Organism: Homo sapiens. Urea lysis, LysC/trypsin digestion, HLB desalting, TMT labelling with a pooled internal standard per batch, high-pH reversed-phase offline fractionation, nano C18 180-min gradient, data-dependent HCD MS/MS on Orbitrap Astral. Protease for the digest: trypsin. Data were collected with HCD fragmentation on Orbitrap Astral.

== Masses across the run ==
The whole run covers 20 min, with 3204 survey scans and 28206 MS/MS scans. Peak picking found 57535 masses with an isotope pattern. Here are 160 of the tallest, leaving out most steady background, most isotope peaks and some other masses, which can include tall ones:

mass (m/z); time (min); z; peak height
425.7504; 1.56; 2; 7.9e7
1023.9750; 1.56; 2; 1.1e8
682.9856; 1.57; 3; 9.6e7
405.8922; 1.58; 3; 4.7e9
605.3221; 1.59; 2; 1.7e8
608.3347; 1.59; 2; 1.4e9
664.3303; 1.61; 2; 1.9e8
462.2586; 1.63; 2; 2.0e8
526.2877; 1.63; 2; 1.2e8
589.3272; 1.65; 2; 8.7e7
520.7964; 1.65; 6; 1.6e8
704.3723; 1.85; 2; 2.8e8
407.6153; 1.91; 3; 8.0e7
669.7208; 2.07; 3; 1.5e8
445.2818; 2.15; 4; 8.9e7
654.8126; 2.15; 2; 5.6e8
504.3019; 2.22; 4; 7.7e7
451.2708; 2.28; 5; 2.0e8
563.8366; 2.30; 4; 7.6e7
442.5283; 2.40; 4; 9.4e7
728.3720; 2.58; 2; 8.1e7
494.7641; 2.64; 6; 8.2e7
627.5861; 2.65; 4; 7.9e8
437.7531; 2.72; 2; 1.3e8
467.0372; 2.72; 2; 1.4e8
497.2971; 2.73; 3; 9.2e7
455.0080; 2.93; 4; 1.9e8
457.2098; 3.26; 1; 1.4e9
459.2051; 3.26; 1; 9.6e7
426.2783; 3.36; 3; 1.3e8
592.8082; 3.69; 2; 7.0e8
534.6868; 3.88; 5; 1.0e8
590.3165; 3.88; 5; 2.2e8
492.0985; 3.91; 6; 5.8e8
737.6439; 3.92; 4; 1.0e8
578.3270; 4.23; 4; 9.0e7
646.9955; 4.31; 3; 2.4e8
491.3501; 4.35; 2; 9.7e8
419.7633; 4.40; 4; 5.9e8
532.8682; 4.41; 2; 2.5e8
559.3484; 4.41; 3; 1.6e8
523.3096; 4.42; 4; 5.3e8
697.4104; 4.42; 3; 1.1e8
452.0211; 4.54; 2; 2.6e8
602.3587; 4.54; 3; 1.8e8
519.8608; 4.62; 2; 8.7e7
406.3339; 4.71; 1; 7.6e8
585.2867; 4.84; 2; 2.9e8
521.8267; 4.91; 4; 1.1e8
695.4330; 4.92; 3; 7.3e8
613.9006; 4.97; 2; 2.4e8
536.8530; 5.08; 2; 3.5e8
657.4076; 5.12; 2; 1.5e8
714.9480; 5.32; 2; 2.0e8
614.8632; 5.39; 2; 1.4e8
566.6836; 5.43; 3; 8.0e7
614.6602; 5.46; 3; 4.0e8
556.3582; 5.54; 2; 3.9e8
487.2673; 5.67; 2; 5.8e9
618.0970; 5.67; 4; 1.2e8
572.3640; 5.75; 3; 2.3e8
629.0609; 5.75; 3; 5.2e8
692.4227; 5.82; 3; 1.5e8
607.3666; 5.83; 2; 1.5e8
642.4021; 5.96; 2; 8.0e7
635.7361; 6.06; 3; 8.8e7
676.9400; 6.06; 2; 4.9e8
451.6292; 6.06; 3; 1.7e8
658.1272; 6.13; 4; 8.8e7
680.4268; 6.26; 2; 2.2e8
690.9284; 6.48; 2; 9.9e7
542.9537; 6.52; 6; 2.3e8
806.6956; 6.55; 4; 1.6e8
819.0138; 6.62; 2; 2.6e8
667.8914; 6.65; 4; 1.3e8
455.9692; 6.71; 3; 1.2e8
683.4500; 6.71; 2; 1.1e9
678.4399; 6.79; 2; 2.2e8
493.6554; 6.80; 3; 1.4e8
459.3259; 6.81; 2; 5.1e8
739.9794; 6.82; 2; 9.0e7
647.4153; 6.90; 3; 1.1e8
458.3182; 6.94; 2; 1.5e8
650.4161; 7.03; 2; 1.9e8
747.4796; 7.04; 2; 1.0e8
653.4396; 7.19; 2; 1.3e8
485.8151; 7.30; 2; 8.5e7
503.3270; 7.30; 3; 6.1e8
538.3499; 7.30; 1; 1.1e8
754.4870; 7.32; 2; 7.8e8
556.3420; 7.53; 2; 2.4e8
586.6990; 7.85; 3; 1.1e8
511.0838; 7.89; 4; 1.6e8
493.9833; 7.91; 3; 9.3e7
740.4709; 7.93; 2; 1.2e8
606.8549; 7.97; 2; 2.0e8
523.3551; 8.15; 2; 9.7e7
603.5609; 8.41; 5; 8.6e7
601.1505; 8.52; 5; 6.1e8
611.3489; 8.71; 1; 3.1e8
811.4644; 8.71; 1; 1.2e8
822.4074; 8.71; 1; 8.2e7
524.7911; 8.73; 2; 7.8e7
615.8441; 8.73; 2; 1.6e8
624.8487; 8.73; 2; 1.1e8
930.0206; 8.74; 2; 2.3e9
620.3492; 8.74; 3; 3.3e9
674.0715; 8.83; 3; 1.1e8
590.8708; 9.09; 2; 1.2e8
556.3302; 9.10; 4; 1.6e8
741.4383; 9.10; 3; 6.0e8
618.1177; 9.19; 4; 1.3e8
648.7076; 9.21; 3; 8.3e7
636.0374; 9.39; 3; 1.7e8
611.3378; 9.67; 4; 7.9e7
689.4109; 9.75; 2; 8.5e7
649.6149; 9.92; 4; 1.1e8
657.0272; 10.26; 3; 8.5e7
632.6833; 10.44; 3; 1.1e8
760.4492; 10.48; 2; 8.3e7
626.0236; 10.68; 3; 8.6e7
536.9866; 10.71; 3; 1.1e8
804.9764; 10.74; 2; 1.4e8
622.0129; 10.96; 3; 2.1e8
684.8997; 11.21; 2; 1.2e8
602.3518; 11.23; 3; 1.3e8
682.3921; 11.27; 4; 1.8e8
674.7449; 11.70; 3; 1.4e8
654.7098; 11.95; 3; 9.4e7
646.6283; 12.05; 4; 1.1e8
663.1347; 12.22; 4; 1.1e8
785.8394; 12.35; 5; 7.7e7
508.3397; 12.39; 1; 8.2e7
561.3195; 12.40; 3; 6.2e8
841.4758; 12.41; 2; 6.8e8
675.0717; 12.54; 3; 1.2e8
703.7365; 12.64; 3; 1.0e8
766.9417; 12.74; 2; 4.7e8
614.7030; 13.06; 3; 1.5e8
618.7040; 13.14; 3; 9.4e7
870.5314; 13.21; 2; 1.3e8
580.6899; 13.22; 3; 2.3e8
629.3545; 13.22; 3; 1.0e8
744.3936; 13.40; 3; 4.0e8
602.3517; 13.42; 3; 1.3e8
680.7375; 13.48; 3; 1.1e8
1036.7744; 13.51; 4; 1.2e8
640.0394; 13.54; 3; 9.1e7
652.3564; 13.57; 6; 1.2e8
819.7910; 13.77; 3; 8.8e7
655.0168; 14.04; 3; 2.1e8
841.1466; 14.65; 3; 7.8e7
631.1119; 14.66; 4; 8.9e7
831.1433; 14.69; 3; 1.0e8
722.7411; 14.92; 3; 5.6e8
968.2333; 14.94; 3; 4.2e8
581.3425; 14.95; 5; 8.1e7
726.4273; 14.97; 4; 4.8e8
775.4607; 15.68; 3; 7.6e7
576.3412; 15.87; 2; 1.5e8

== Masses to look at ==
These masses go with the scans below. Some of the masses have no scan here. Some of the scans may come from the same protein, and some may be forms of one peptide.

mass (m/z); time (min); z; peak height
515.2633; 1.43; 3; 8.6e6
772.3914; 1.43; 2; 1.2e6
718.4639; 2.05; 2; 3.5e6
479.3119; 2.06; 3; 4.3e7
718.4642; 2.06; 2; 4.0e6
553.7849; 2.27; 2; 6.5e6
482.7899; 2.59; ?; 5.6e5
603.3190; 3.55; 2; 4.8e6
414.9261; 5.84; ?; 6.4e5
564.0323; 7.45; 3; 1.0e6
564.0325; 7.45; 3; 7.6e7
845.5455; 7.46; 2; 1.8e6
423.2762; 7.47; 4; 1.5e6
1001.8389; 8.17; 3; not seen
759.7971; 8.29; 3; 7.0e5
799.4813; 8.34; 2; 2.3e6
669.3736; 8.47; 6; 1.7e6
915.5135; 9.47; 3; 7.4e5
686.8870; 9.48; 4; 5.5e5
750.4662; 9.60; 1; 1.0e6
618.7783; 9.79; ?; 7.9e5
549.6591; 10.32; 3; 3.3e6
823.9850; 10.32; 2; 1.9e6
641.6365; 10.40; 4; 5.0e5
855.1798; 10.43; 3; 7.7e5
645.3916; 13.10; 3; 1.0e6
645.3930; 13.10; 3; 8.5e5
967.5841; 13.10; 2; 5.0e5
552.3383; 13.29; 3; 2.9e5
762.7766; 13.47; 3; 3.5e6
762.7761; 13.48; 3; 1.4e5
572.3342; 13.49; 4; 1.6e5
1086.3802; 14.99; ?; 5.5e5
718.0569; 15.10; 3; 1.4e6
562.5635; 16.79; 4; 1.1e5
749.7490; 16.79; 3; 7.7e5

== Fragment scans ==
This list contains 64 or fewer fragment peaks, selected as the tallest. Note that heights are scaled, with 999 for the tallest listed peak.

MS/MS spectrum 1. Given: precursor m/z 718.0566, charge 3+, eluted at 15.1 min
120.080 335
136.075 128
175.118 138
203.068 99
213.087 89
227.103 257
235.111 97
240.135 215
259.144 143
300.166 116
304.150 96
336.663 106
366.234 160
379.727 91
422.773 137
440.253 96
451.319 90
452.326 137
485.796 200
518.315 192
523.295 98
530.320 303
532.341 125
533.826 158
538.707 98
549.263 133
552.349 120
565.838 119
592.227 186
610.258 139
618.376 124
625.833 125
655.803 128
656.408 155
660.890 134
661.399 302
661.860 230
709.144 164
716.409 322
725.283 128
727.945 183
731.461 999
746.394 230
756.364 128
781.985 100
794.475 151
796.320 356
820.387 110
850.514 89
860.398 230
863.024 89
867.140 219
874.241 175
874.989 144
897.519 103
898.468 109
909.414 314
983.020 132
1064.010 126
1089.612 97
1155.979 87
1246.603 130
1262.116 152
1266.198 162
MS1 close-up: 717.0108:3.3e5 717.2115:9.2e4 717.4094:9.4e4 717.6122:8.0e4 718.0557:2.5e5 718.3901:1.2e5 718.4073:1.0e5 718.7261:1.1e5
Fragment assignments:
175.12,y1
610.26,y5
725.28,y6
796.32,y7
909.41,y8
618.38,b3
731.46,b4
Rank 1: [+304.2071]-LEAIISGAALLADSSC[+57.0215]TR (90%)
Protein: Catenin alpha-3 (CTNNA3, Q9UI47)

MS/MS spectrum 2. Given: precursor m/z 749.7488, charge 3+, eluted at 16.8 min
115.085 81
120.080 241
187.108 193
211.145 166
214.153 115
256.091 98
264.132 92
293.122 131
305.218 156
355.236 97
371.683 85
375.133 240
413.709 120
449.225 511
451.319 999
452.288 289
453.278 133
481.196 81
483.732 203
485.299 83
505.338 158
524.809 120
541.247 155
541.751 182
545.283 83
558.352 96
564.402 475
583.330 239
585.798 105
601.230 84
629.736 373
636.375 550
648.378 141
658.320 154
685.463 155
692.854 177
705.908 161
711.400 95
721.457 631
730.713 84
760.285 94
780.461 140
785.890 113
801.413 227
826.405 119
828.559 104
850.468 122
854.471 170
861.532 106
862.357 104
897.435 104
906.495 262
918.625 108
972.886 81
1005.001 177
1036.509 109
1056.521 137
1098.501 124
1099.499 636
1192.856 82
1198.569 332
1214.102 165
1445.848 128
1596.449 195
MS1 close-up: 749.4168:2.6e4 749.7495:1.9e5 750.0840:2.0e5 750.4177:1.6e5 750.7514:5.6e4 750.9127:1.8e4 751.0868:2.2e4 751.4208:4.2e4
Fragment assignments:
451.32,y1
564.40,y2
918.63,y5
452.29,b1
583.33,b2
826.41,b4
897.44,b5
1099.50,b7
1198.57,b8
355.24,int(QLL)
375.13,int(MQD)
120.08,imm. F
Rank 1: [+304.2071]-FMQDASDVMQLLLK[+304.2071] (99%)
Protein: Importin-5 (IPO5, O00410)

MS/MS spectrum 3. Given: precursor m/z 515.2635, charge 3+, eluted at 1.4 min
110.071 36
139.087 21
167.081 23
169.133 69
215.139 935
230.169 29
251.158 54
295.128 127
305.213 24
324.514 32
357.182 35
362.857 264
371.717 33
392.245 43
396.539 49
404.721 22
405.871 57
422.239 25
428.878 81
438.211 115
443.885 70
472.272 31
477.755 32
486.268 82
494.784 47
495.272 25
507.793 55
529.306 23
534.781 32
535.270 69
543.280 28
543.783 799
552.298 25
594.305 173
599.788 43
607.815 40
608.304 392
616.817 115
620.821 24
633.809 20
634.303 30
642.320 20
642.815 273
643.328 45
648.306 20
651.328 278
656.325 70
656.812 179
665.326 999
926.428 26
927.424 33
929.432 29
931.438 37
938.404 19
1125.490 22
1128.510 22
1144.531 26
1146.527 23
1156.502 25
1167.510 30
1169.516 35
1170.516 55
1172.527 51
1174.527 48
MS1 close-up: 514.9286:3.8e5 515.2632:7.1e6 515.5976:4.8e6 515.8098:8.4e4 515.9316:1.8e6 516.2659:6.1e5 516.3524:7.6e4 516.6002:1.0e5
Fragment assignments:
215.14,y2
392.25,b1
529.31,b2
371.72,b4 2+
422.24,b5 2+
486.27,b6 2+
543.78,b7 2+
608.30,b8 2+
665.33,b9 2+
477.76,b6-NH3 2+
534.78,b7-H2O 2+
535.27,b7-NH3 2+
599.79,b8-NH3 2+
656.33,b9-H2O 2+
656.81,b9-NH3 2+
110.07,imm. H
305.21,intact tag
Rank 1: [+304.2071]-SHGRTQDENPV (99%)
Protein: Myelin basic protein (MBP, P02686)

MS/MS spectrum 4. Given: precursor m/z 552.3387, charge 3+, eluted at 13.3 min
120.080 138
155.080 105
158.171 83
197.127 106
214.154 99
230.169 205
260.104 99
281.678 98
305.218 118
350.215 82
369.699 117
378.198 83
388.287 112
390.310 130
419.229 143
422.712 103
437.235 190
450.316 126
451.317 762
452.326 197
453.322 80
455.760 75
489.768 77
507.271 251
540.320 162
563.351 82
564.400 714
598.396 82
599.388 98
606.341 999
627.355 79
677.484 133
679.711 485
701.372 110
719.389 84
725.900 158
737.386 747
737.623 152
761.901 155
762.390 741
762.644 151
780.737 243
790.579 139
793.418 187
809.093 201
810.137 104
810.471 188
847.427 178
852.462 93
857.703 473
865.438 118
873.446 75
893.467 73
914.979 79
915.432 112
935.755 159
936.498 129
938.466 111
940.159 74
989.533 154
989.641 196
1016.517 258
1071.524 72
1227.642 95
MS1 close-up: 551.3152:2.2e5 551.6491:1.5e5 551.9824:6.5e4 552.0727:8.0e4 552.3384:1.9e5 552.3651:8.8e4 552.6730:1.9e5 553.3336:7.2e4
Against scan 2, this peptide measures about 592.23 Da lighter. Recurring here: that scan's y1 and y2. Shifted by that mass: that scan's b7 to 507.27 (b2 here), b8 to 606.34 (b3 here).
Fragment assignments:
451.32,y1
564.40,y2
677.48,y3
790.58,y4
507.27,b2
606.34,b3
737.39,b4
865.44,b5
847.43,b5-H2O
Rank 1: [+304.2071]-SDVMQLLLK[+304.2071] (99%)
Protein: Importin-5 (IPO5, O00410)

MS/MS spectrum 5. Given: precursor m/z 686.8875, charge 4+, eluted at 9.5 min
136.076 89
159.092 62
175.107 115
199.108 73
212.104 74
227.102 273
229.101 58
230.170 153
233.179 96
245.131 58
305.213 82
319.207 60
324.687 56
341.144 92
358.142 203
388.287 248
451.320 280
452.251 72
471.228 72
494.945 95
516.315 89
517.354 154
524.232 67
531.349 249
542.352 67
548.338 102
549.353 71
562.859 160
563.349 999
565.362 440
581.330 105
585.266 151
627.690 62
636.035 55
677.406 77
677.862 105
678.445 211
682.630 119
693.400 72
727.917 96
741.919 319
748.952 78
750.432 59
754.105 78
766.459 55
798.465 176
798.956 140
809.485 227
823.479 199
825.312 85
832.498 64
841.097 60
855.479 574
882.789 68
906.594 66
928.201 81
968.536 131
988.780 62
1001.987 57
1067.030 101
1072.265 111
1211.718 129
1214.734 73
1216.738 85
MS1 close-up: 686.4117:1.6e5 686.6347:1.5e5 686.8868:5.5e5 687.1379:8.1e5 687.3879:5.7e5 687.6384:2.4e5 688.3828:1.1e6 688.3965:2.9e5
Fragment assignments:
451.32,y1
565.36,y2
678.45,y3
809.49,y4
452.25,b1
693.40,b3
563.35,b4 2+
677.41,b6 2+
741.92,b7 2+
798.47,b8 2+
855.48,b9 2+
968.54,b11 2+
548.34,y2-NH3
682.63,precursor-NH3 4+
199.11,int(PE-CO)
212.10,int(NP)
227.10,int(PE)
229.10,int(PM)
245.13,int(ML)
341.14,int(NPE)
358.14,int(PME)
471.23,int(PMEI)
305.21,intact tag
Rank 1: [+304.2071]-M[+15.9949]QLK[+304.2071]PMEINPEMLNK[+304.2071] (99%)
Protein: Ubiquitin carboxyl-terminal hydrolase isozyme L1 (UCHL1, P09936)

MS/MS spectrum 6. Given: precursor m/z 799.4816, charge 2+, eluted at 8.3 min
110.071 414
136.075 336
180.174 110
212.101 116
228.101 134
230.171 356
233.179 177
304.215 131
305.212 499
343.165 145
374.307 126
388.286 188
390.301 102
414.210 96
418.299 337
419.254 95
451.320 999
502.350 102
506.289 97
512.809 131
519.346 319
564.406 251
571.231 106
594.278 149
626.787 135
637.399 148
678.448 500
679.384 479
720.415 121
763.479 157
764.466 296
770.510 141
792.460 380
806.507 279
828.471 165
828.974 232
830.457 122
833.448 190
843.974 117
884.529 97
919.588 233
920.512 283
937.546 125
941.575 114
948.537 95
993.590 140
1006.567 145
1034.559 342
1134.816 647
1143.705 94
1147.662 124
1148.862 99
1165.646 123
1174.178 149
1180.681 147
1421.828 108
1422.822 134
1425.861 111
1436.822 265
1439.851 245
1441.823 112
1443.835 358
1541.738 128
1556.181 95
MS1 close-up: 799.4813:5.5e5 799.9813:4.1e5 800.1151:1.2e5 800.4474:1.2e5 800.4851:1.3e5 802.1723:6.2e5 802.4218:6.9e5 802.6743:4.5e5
Fragment assignments:
451.32,y1
564.41,y2
678.45,y3
806.51,y4
919.59,y5
1180.68,y7
418.30,b1
519.35,b2
679.38,b3
792.46,b4
920.51,b5
1034.56,b6
1147.66,b7
390.30,a1
764.47,a4
1006.57,a6
305.21,intact tag
Rank 1: [+304.2071]-LTC[+57.0215]LQNLK[+304.2071] (99%)
Protein: Complement decay-accelerating factor (CD55, P08174)

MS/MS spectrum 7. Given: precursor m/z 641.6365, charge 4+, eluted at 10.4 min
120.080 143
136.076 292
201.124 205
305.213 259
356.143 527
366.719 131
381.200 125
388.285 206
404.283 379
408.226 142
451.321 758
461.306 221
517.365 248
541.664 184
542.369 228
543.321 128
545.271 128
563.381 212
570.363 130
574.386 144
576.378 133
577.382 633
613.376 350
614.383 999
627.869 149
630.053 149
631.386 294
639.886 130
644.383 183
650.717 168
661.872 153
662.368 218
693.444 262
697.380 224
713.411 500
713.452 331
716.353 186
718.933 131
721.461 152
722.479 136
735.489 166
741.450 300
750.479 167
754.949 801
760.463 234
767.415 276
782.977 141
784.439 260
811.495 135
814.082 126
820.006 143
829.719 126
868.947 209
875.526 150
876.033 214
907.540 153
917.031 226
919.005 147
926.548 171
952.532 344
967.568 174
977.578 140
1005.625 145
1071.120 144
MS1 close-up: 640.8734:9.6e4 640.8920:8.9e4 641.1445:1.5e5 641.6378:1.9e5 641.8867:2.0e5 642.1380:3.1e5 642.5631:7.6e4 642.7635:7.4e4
Fragment assignments:
451.32,y1
614.38,y2
713.45,y3
404.28,b1
517.37,b2
574.39,b3
721.46,b4
577.38,b5 2+
754.95,b8 2+
811.50,b9 2+
875.53,b10 2+
697.38,y9-NH3 2+
917.03,b11-H2O 2+
356.14,int(PEE)
750.48,int(IGFK[+304.2071])
120.08,imm. F
136.08,imm. Y
305.21,intact tag
876.03,b10 2+ isotope
Rank 1: [+304.2071]-VIGFK[+304.2071]PEEIQTVYK[+304.2071] (99%)
Protein: Unconventional myosin-Id (MYO1D, O94832)

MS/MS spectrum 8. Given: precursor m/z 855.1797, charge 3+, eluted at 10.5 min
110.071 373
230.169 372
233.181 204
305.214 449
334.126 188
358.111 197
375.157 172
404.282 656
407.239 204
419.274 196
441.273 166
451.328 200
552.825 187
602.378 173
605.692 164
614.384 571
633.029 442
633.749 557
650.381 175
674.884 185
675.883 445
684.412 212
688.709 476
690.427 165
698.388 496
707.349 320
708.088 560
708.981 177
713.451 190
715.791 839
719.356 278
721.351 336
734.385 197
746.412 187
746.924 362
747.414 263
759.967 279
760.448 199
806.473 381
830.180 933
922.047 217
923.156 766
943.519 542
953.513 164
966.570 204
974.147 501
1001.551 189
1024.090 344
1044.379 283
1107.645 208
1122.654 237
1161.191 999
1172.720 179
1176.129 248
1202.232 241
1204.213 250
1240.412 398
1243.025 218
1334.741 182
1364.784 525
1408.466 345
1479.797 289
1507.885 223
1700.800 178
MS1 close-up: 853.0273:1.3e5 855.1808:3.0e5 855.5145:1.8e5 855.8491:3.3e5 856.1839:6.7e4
The same neutral mass as scan 7, in a different charge state and at about the same time. Shared peaks include scan 7's b1, y1, y2 and y3.
Fragment assignments:
451.33,y1
614.38,y2
713.45,y3
922.05,y10 2+
1024.09,y12 2+
404.28,b1
690.43,b7 2+
966.57,b12-H2O 2+
305.21,intact tag
Rank 1: [+304.2071]-VIGFK[+304.2071]PEEIQTVYK[+304.2071] (90%)
Protein: Unconventional myosin-Id (MYO1D, O94832)

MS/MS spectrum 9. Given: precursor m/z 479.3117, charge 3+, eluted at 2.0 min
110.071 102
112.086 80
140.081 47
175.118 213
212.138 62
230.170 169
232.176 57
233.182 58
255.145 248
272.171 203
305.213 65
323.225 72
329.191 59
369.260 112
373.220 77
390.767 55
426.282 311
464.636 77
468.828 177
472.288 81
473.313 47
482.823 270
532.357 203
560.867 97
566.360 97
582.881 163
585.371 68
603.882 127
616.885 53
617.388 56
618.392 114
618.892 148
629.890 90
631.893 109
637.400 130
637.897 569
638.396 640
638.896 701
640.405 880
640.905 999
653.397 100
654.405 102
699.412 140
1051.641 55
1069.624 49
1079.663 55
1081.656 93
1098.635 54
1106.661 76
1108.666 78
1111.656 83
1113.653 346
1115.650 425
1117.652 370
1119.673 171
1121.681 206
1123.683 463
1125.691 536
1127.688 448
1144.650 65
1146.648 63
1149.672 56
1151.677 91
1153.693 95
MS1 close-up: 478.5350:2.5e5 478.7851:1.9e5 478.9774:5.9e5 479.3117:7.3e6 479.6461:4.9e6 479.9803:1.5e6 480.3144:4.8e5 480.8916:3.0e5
Fragment assignments:
175.12,y1
272.17,y2
373.22,y3
472.29,y4
585.37,y5
699.41,y6
369.26,b1 2+
426.28,b2 2+
482.82,b3 2+
532.36,b4 2+
582.88,b5 2+
255.15,y2-NH3
473.31,precursor-H2O 3+
112.09,imm. R-NH3
305.21,intact tag
Rank 1: [+304.2071]-K[+304.2071]NIVTPR (99%)
Protein: Myelin basic protein (MBP, P02686)

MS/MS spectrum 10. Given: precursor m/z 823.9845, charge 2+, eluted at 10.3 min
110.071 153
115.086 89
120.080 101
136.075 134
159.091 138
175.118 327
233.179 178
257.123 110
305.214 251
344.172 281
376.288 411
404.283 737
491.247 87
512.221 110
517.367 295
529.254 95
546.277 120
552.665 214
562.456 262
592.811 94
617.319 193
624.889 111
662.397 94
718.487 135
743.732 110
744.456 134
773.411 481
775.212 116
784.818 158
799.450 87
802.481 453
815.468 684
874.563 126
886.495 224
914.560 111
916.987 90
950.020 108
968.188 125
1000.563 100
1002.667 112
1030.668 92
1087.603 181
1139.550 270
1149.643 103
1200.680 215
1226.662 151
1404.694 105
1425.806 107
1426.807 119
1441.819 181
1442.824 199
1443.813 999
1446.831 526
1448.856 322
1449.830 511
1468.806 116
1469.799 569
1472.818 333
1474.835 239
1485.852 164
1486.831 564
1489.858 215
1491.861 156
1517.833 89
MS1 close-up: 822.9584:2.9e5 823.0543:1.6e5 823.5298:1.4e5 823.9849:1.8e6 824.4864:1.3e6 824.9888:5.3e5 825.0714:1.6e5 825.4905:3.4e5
Fragment assignments:
175.12,y1
546.28,y4
617.32,y5
773.41,y7
886.50,y8
404.28,b1
517.37,b2
874.56,b5
1030.67,b7
344.17,y2-NH3
529.25,y4-NH3
1226.66,y11-NH3
744.46,b4-NH3
914.56,b6-NH3
376.29,a1
1002.67,a7
815.47,precursor-NH3 2+
257.12,int(AGQ)
159.09,imm. W
305.21,intact tag
Rank 1: [+304.2071]-VLSR[+0.9840]LGVAGQWR (70%)
Protein: Ubiquitin carboxyl-terminal hydrolase isozyme L1 (UCHL1, P09936), if the peptide is right

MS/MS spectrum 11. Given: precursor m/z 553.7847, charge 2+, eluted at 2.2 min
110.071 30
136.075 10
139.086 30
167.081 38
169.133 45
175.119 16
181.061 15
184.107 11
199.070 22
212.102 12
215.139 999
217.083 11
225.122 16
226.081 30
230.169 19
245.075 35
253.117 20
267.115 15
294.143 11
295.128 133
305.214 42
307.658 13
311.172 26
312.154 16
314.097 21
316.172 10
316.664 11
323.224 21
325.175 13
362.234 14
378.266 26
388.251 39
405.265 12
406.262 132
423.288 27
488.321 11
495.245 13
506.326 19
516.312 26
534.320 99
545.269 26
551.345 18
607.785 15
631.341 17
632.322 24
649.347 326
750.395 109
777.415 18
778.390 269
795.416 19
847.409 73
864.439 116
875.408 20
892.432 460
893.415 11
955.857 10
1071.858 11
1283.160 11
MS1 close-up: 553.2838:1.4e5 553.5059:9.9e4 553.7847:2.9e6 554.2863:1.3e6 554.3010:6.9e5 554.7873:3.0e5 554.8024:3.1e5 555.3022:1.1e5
Fragment assignments:
215.14,y2
406.26,b1
534.32,b2
649.35,b3
778.39,b4
892.43,b5
311.17,y3-H2O
312.15,y3-NH3
516.31,b2-H2O
631.34,b3-H2O
632.32,b3-NH3
875.41,b5-NH3
378.27,a1
506.33,a2
750.40,a4
864.44,a5
545.27,precursor-NH3 2+
184.11,int(NP-CO)
212.10,int(NP)
217.08,int(DE-CO)
245.08,int(DE)
305.21,intact tag
Rank 1: [+304.2071]-TQDENPV (95%)
Protein: Myelin basic protein (MBP, P02686)

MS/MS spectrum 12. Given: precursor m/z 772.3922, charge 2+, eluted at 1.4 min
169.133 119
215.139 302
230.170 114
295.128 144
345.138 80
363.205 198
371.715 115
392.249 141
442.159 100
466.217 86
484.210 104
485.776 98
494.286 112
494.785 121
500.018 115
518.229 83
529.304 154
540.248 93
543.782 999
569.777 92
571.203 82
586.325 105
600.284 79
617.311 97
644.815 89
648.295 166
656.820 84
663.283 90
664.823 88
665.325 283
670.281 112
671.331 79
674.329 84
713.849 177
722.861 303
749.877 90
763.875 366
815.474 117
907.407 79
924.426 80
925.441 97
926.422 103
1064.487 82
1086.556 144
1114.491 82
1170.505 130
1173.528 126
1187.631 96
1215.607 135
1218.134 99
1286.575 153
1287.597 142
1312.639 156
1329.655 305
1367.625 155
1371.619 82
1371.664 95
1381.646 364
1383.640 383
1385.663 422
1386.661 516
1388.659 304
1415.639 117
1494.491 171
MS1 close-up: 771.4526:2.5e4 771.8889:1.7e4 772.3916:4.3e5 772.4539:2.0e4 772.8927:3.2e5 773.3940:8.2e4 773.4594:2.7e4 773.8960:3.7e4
Same neutral mass as scan 3, in a different charge state and at about the same time. Shared peaks include scan 3's b1, b2, b7 2+, b9 2+ and y2.
Fragment assignments:
215.14,y2
392.25,b1
529.30,b2
586.33,b3
1086.56,b7
543.78,b7 2+
1215.61,b8
1329.66,b9
665.33,b9 2+
713.85,b10 2+
656.82,b9-NH3 2+
763.88,precursor-NH3 2+
345.14,int(TQD)
Rank 1: [+304.2071]-SHGRTQDENPV (99%)
Protein: Myelin basic protein (MBP, P02686)

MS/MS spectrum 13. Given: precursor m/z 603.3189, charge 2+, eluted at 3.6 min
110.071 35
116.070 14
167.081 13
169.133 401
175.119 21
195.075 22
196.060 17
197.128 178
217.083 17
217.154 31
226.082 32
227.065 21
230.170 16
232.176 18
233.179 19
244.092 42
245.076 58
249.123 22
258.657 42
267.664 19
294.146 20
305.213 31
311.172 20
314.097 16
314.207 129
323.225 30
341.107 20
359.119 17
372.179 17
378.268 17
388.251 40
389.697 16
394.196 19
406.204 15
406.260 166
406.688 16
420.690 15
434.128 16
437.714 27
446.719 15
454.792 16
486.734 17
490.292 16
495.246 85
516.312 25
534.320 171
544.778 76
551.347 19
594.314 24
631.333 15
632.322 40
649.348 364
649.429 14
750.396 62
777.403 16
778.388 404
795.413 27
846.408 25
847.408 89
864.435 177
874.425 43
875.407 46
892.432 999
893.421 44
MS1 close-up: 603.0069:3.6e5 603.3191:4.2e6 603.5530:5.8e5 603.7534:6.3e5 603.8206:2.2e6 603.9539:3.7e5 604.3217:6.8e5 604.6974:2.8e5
Against scan 11, this peptide measures about 99.07 Da heavier. The peaks in common include scan 11's b1, b2, b3, b4 and b5. Shifted by that mass: that scan's y2 to 314.21 (y3 here).
Fragment assignments:
217.15,y2
314.21,y3
406.26,b1
534.32,b2
649.35,b3
778.39,b4
892.43,b5
516.31,b2-H2O
631.33,b3-H2O
632.32,b3-NH3
874.43,b5-H2O
875.41,b5-NH3
378.27,a1
750.40,a4
864.44,a5
594.31,precursor-H2O 2+
169.13,int(PV-CO)
197.13,int(PV)
217.08,int(DE-CO)
227.07,int(DE-H2O)
244.09,int(QD)
245.08,int(DE)
311.17,int(NPV)
341.11,int(DEN-H2O)
359.12,int(DEN)
305.21,intact tag
Rank 1: [+304.2071]-TQDENPVV (99%)
Protein: Myelin basic protein (MBP, P02686)

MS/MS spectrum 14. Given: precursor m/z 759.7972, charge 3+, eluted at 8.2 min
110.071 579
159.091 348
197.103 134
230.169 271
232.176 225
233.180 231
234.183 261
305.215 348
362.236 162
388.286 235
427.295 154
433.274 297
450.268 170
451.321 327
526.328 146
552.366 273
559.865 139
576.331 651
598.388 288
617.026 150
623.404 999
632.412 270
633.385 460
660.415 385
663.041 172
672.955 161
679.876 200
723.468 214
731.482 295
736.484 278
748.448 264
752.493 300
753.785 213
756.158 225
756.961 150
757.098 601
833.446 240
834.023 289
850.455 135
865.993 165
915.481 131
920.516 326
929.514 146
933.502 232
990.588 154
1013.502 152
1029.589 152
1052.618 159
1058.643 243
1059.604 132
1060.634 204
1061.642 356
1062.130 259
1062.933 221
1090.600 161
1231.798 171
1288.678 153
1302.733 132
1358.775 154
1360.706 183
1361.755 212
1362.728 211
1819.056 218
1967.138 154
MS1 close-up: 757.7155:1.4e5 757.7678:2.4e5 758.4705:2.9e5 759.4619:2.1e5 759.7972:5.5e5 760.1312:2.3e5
Fragment assignments:
451.32,y1
598.39,y2
362.24,b1
576.33,b3
933.50,b7
915.48,b7-H2O
753.79,precursor-NH3 3+
305.22,intact tag
Rank 1: [+304.2071]-GVDAQGTLSK[+304.2071]IFK[+304.2071] selected as M+1 (70%)
Protein: Myelin basic protein (MBP, P02686), if the peptide is right

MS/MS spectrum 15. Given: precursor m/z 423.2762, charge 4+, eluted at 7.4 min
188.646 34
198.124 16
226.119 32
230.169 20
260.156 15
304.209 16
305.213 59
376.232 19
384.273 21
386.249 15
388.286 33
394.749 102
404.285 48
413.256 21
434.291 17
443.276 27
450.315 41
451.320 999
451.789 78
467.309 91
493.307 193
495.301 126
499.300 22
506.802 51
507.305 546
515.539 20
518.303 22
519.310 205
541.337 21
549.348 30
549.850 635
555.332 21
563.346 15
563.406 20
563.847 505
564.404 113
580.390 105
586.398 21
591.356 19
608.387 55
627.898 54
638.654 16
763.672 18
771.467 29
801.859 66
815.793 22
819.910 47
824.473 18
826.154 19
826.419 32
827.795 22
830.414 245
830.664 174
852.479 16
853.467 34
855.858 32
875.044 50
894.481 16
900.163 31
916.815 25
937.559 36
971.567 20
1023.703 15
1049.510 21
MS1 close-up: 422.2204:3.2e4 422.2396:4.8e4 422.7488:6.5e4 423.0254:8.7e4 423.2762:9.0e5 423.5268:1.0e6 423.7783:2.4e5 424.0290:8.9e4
Fragment assignments:
451.32,y1
564.40,y2
586.40,y7 2+
404.29,b1
519.31,b2
394.75,b4 2+
443.28,b5 2+
507.31,b6 2+
563.85,b7 2+
434.29,y1-NH3
771.47,b4-NH3
555.33,b7-NH3 2+
198.12,int(PQ-CO)
226.12,int(PQ)
495.30,int(IRPQ)
305.21,intact tag
Rank 1: [+304.2071]-VDIRPQLLK[+304.2071] (99%)
Protein: Heterochromatin protein 1-binding protein 3 (HP1BP3, Q5SSJ5)

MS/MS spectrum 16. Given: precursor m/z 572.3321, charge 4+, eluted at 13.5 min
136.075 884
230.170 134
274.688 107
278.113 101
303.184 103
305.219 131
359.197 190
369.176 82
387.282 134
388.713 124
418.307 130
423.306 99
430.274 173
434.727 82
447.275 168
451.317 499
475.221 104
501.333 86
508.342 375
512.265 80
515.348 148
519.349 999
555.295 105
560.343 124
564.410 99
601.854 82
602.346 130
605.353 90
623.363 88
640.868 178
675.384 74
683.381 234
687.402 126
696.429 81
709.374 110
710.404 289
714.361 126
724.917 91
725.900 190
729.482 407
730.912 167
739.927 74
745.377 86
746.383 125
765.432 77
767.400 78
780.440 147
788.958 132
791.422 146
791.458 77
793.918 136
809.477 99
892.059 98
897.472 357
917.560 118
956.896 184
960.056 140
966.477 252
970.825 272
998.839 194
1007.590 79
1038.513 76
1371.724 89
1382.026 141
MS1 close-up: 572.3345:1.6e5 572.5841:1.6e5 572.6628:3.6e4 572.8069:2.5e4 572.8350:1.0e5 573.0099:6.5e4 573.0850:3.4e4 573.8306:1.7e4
Fragment assignments:
451.32,y1
508.34,y2
623.36,y3
710.40,y4
809.48,y5
640.87,y10 2+
519.35,b2
729.48,b4
605.35,y3-H2O
791.46,y5-H2O
501.33,b2-H2O
136.08,imm. Y
Rank 1: [+304.2071]-TIPLYNLTGLSVSN[+0.9840]GK[+304.2071] (98%)
Protein: Unconventional myosin-Id (MYO1D, O94832)

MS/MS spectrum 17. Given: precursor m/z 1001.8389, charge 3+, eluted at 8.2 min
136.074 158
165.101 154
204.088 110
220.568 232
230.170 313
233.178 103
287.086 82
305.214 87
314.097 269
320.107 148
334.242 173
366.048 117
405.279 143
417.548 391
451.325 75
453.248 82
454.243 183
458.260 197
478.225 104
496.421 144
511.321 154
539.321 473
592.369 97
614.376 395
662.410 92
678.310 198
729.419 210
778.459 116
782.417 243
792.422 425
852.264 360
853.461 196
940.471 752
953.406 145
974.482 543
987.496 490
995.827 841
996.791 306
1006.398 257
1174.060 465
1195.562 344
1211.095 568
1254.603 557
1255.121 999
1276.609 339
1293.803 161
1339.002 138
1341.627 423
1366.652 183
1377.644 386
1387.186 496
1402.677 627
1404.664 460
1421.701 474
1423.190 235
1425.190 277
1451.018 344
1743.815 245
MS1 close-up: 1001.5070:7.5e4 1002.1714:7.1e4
Fragment assignments:
451.33,y1
614.38,y2
729.42,y3
539.32,b2
782.42,b4
853.46,b5
1421.70,b10
1276.61,b21 2+
511.32,a2
995.83,precursor-NH3 3+
136.07,imm. Y
Rank 1: [+304.2071]-FSWGAEGQ[+0.9840]RPGFGYGGRASDYK[+304.2071] selected as M+1 (65%)
Protein: Myelin basic protein (MBP, P02686), if the peptide is right

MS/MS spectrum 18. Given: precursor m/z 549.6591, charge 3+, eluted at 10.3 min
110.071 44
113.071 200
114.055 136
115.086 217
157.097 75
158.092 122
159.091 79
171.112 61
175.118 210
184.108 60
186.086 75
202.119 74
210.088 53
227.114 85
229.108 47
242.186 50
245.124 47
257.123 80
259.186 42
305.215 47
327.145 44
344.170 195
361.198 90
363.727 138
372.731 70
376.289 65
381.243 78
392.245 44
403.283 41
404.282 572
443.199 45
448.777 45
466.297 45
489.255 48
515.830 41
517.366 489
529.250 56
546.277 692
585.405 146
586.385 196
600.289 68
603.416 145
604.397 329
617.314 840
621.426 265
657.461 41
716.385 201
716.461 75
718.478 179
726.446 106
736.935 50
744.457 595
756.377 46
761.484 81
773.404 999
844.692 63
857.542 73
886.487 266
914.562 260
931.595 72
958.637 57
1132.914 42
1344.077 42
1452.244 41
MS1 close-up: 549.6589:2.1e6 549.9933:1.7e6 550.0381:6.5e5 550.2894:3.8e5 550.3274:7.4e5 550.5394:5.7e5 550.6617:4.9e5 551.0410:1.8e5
Fragment assignments:
175.12,y1
361.20,y2
489.26,y3
546.28,y4
617.31,y5
716.39,y6
773.40,y7
886.49,y8
404.28,b1
517.37,b2
604.40,b3
761.48,b4
381.24,b4 2+
931.60,b6
466.30,b6 2+
515.83,b7 2+
736.94,b11 2+
158.09,y1-NH3
344.17,y2-NH3
529.25,y4-NH3
600.29,y5-NH3
756.38,y7-NH3
586.39,b3-H2O
744.46,b4-NH3
372.73,b4-NH3 2+
857.54,b5-NH3
914.56,b6-NH3
376.29,a1
157.10,int(GV)
171.11,int(LG)
186.09,int(GQ)
227.11,int(SR[+0.9840]-H2O)
245.12,int(SR[+0.9840])
257.12,int(AGQ)
443.20,int(AGQW)
159.09,imm. W
305.22,intact tag
Rank 1: [+304.2071]-VLSR[+0.9840]LGVAGQWR (90%)
Protein: Ubiquitin carboxyl-terminal hydrolase isozyme L1 (UCHL1, P09936)

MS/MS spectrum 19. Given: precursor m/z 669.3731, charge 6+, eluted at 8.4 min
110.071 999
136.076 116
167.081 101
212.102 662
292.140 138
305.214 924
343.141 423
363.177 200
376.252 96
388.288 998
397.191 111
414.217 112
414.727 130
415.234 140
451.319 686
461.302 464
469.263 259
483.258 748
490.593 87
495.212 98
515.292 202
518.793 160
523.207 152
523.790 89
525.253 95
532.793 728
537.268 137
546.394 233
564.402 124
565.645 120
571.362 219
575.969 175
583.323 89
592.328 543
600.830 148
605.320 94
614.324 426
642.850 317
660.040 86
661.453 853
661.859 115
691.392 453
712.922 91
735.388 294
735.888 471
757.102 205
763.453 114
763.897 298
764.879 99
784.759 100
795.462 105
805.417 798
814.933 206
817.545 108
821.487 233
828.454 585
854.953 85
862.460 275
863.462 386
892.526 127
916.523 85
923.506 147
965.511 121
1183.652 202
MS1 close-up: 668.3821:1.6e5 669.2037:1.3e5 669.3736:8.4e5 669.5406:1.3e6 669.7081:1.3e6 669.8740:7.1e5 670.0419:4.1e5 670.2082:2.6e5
Fragment assignments:
451.32,y1
564.40,y2
661.45,y3
821.49,y4
892.53,y5
515.29,y6 2+
1183.65,y8
592.33,y8 2+
642.85,y9 2+
814.93,y12 2+
863.46,y13 2+
575.97,y13 3+
795.46,y16 3+
376.25,b1
691.39,b4
828.45,b5
414.73,b5 2+
965.51,b6
483.26,b6 2+
532.79,b7 2+
614.32,b8 2+
735.39,b10 2+
490.59,b10 3+
763.90,b11 2+
546.39,y2-H2O
854.95,y13-NH3 2+
523.79,b7-H2O 2+
605.32,b8-H2O 2+
661.86,b9-H2O 2+
805.42,b12-H2O 2+
212.10,int(PN)
292.14,int(PGH)
343.14,int(PNM)
363.18,int(PGHA)
523.21,int(PGHAC[+57.0215])
110.07,imm. H
136.08,imm. Y
305.21,intact tag
735.89,b10 2+ isotope
Rank 1: [+304.2071]-ALSDHHVYLEGTLLK[+304.2071]PNMVTPGHAC[+57.0215]PIK[+304.2071] (99%)
Protein: Fructose-bisphosphate aldolase C (ALDOC, P09972)

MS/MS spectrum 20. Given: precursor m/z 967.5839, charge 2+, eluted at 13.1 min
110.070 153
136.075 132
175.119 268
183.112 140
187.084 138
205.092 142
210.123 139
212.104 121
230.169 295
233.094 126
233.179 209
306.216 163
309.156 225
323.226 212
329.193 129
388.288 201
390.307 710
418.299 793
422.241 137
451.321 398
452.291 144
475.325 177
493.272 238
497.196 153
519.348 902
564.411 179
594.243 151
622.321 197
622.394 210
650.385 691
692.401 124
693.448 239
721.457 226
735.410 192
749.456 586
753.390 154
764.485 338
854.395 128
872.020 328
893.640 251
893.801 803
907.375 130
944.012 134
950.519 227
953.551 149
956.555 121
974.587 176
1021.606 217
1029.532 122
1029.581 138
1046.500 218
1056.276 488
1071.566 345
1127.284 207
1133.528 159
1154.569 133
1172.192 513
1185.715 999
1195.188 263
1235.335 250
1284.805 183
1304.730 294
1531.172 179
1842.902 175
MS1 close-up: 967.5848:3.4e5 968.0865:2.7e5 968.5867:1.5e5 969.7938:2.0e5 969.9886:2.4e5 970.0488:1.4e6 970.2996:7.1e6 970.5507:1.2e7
Fragment assignments:
451.32,y1
693.45,y3
764.49,y4
1185.72,y8
418.30,b1
519.35,b2
650.39,b3
749.46,b4
974.59,y6-NH3
390.31,a1
622.39,a3
721.46,a4
309.16,int(PPN)
422.24,int(PPNI)
622.32,int(PPNIAE)
Rank 1: [+304.2071]-LTMVPPNIAELK[+304.2071] (99%)
Protein: Ras suppressor protein 1 (RSU1, Q15404)

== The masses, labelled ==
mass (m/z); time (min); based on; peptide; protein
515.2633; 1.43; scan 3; [+304.2071]-SHGRTQDENPV; MBP
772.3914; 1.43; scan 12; [+304.2071]-SHGRTQDENPV; MBP
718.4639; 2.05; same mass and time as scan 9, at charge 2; [+304.2071]-K[+304.2071]NIVTPR; MBP
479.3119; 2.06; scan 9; [+304.2071]-K[+304.2071]NIVTPR; MBP
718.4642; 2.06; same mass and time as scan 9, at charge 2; [+304.2071]-K[+304.2071]NIVTPR; MBP
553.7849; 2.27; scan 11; [+304.2071]-TQDENPV; MBP
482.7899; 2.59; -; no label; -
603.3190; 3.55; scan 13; [+304.2071]-TQDENPVV; MBP
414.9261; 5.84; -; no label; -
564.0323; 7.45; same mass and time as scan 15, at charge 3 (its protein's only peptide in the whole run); [+304.2071]-VDIRPQLLK[+304.2071]; HP1BP3 (rests on one peptide)
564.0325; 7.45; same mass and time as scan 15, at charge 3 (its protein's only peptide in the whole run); [+304.2071]-VDIRPQLLK[+304.2071]; HP1BP3 (rests on one peptide)
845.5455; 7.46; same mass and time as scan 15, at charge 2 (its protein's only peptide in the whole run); [+304.2071]-VDIRPQLLK[+304.2071]; HP1BP3 (rests on one peptide)
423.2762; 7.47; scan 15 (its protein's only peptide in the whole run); [+304.2071]-VDIRPQLLK[+304.2071]; HP1BP3 (rests on one peptide)
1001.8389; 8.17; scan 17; [+304.2071]-FSWGAEGQ[+0.9840]RPGFGYGGRASDYK[+304.2071] selected as M+1 (uncertain); MBP, if the peptide is right
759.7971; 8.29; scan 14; [+304.2071]-GVDAQGTLSK[+304.2071]IFK[+304.2071] selected as M+1 (uncertain); MBP, if the peptide is right
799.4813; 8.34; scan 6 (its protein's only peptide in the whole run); [+304.2071]-LTC[+57.0215]LQNLK[+304.2071]; CD55 (rests on one peptide)
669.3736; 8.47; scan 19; [+304.2071]-ALSDHHVYLEGTLLK[+304.2071]PNMVTPGHAC[+57.0215]PIK[+304.2071]; ALDOC
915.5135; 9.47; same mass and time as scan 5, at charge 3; [+304.2071]-M[+15.9949]QLK[+304.2071]PMEINPEMLNK[+304.2071]; UCHL1
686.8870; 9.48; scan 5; [+304.2071]-M[+15.9949]QLK[+304.2071]PMEINPEMLNK[+304.2071]; UCHL1
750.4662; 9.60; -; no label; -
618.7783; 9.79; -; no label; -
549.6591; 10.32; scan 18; [+304.2071]-VLSR[+0.9840]LGVAGQWR; UCHL1
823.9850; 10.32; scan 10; [+304.2071]-VLSR[+0.9840]LGVAGQWR (uncertain); UCHL1, if the peptide is right
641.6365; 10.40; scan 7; [+304.2071]-VIGFK[+304.2071]PEEIQTVYK[+304.2071]; MYO1D
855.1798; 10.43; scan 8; [+304.2071]-VIGFK[+304.2071]PEEIQTVYK[+304.2071]; MYO1D
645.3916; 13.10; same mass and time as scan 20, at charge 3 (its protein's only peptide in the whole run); [+304.2071]-LTMVPPNIAELK[+304.2071]; RSU1 (rests on one peptide)
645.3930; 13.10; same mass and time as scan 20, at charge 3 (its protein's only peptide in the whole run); [+304.2071]-LTMVPPNIAELK[+304.2071]; RSU1 (rests on one peptide)
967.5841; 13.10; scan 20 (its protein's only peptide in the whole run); [+304.2071]-LTMVPPNIAELK[+304.2071]; RSU1 (rests on one peptide)
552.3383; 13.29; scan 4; [+304.2071]-SDVMQLLLK[+304.2071]; IPO5
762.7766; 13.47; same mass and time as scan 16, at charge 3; [+304.2071]-TIPLYNLTGLSVSN[+0.9840]GK[+304.2071]; MYO1D
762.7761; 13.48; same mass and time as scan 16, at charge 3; [+304.2071]-TIPLYNLTGLSVSN[+0.9840]GK[+304.2071]; MYO1D
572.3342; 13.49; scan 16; [+304.2071]-TIPLYNLTGLSVSN[+0.9840]GK[+304.2071]; MYO1D
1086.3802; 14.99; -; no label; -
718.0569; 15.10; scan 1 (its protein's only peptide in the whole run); [+304.2071]-LEAIISGAALLADSSC[+57.0215]TR; CTNNA3 (rests on one peptide)
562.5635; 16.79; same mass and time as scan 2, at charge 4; [+304.2071]-FMQDASDVMQLLLK[+304.2071]; IPO5
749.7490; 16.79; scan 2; [+304.2071]-FMQDASDVMQLLLK[+304.2071]; IPO5

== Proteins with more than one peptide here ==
- Scans 2 and 4: 2 peptides of Importin-5 (IPO5, O00410). These scans cover residues 573-586 of its 1097 residues.
- Scans 3, 9, 11, 12 and 13: 4 peptides of Myelin basic protein (MBP, P02686). These scans cover residues 210-221 and 225-231 of its 304 residues. Scans 14 and 17 may belong here too.
- Scans 5 and 18: 2 peptides of Ubiquitin carboxyl-terminal hydrolase isozyme L1 (UCHL1, P09936). These scans cover residues 1-27 of its 223 residues. Scan 10 may belong here too.
- Scans 7, 8 and 16: 2 peptides of Unconventional myosin-Id (MYO1D, O94832). These scans cover residues 256-269 and 898-913 of its 1006 residues.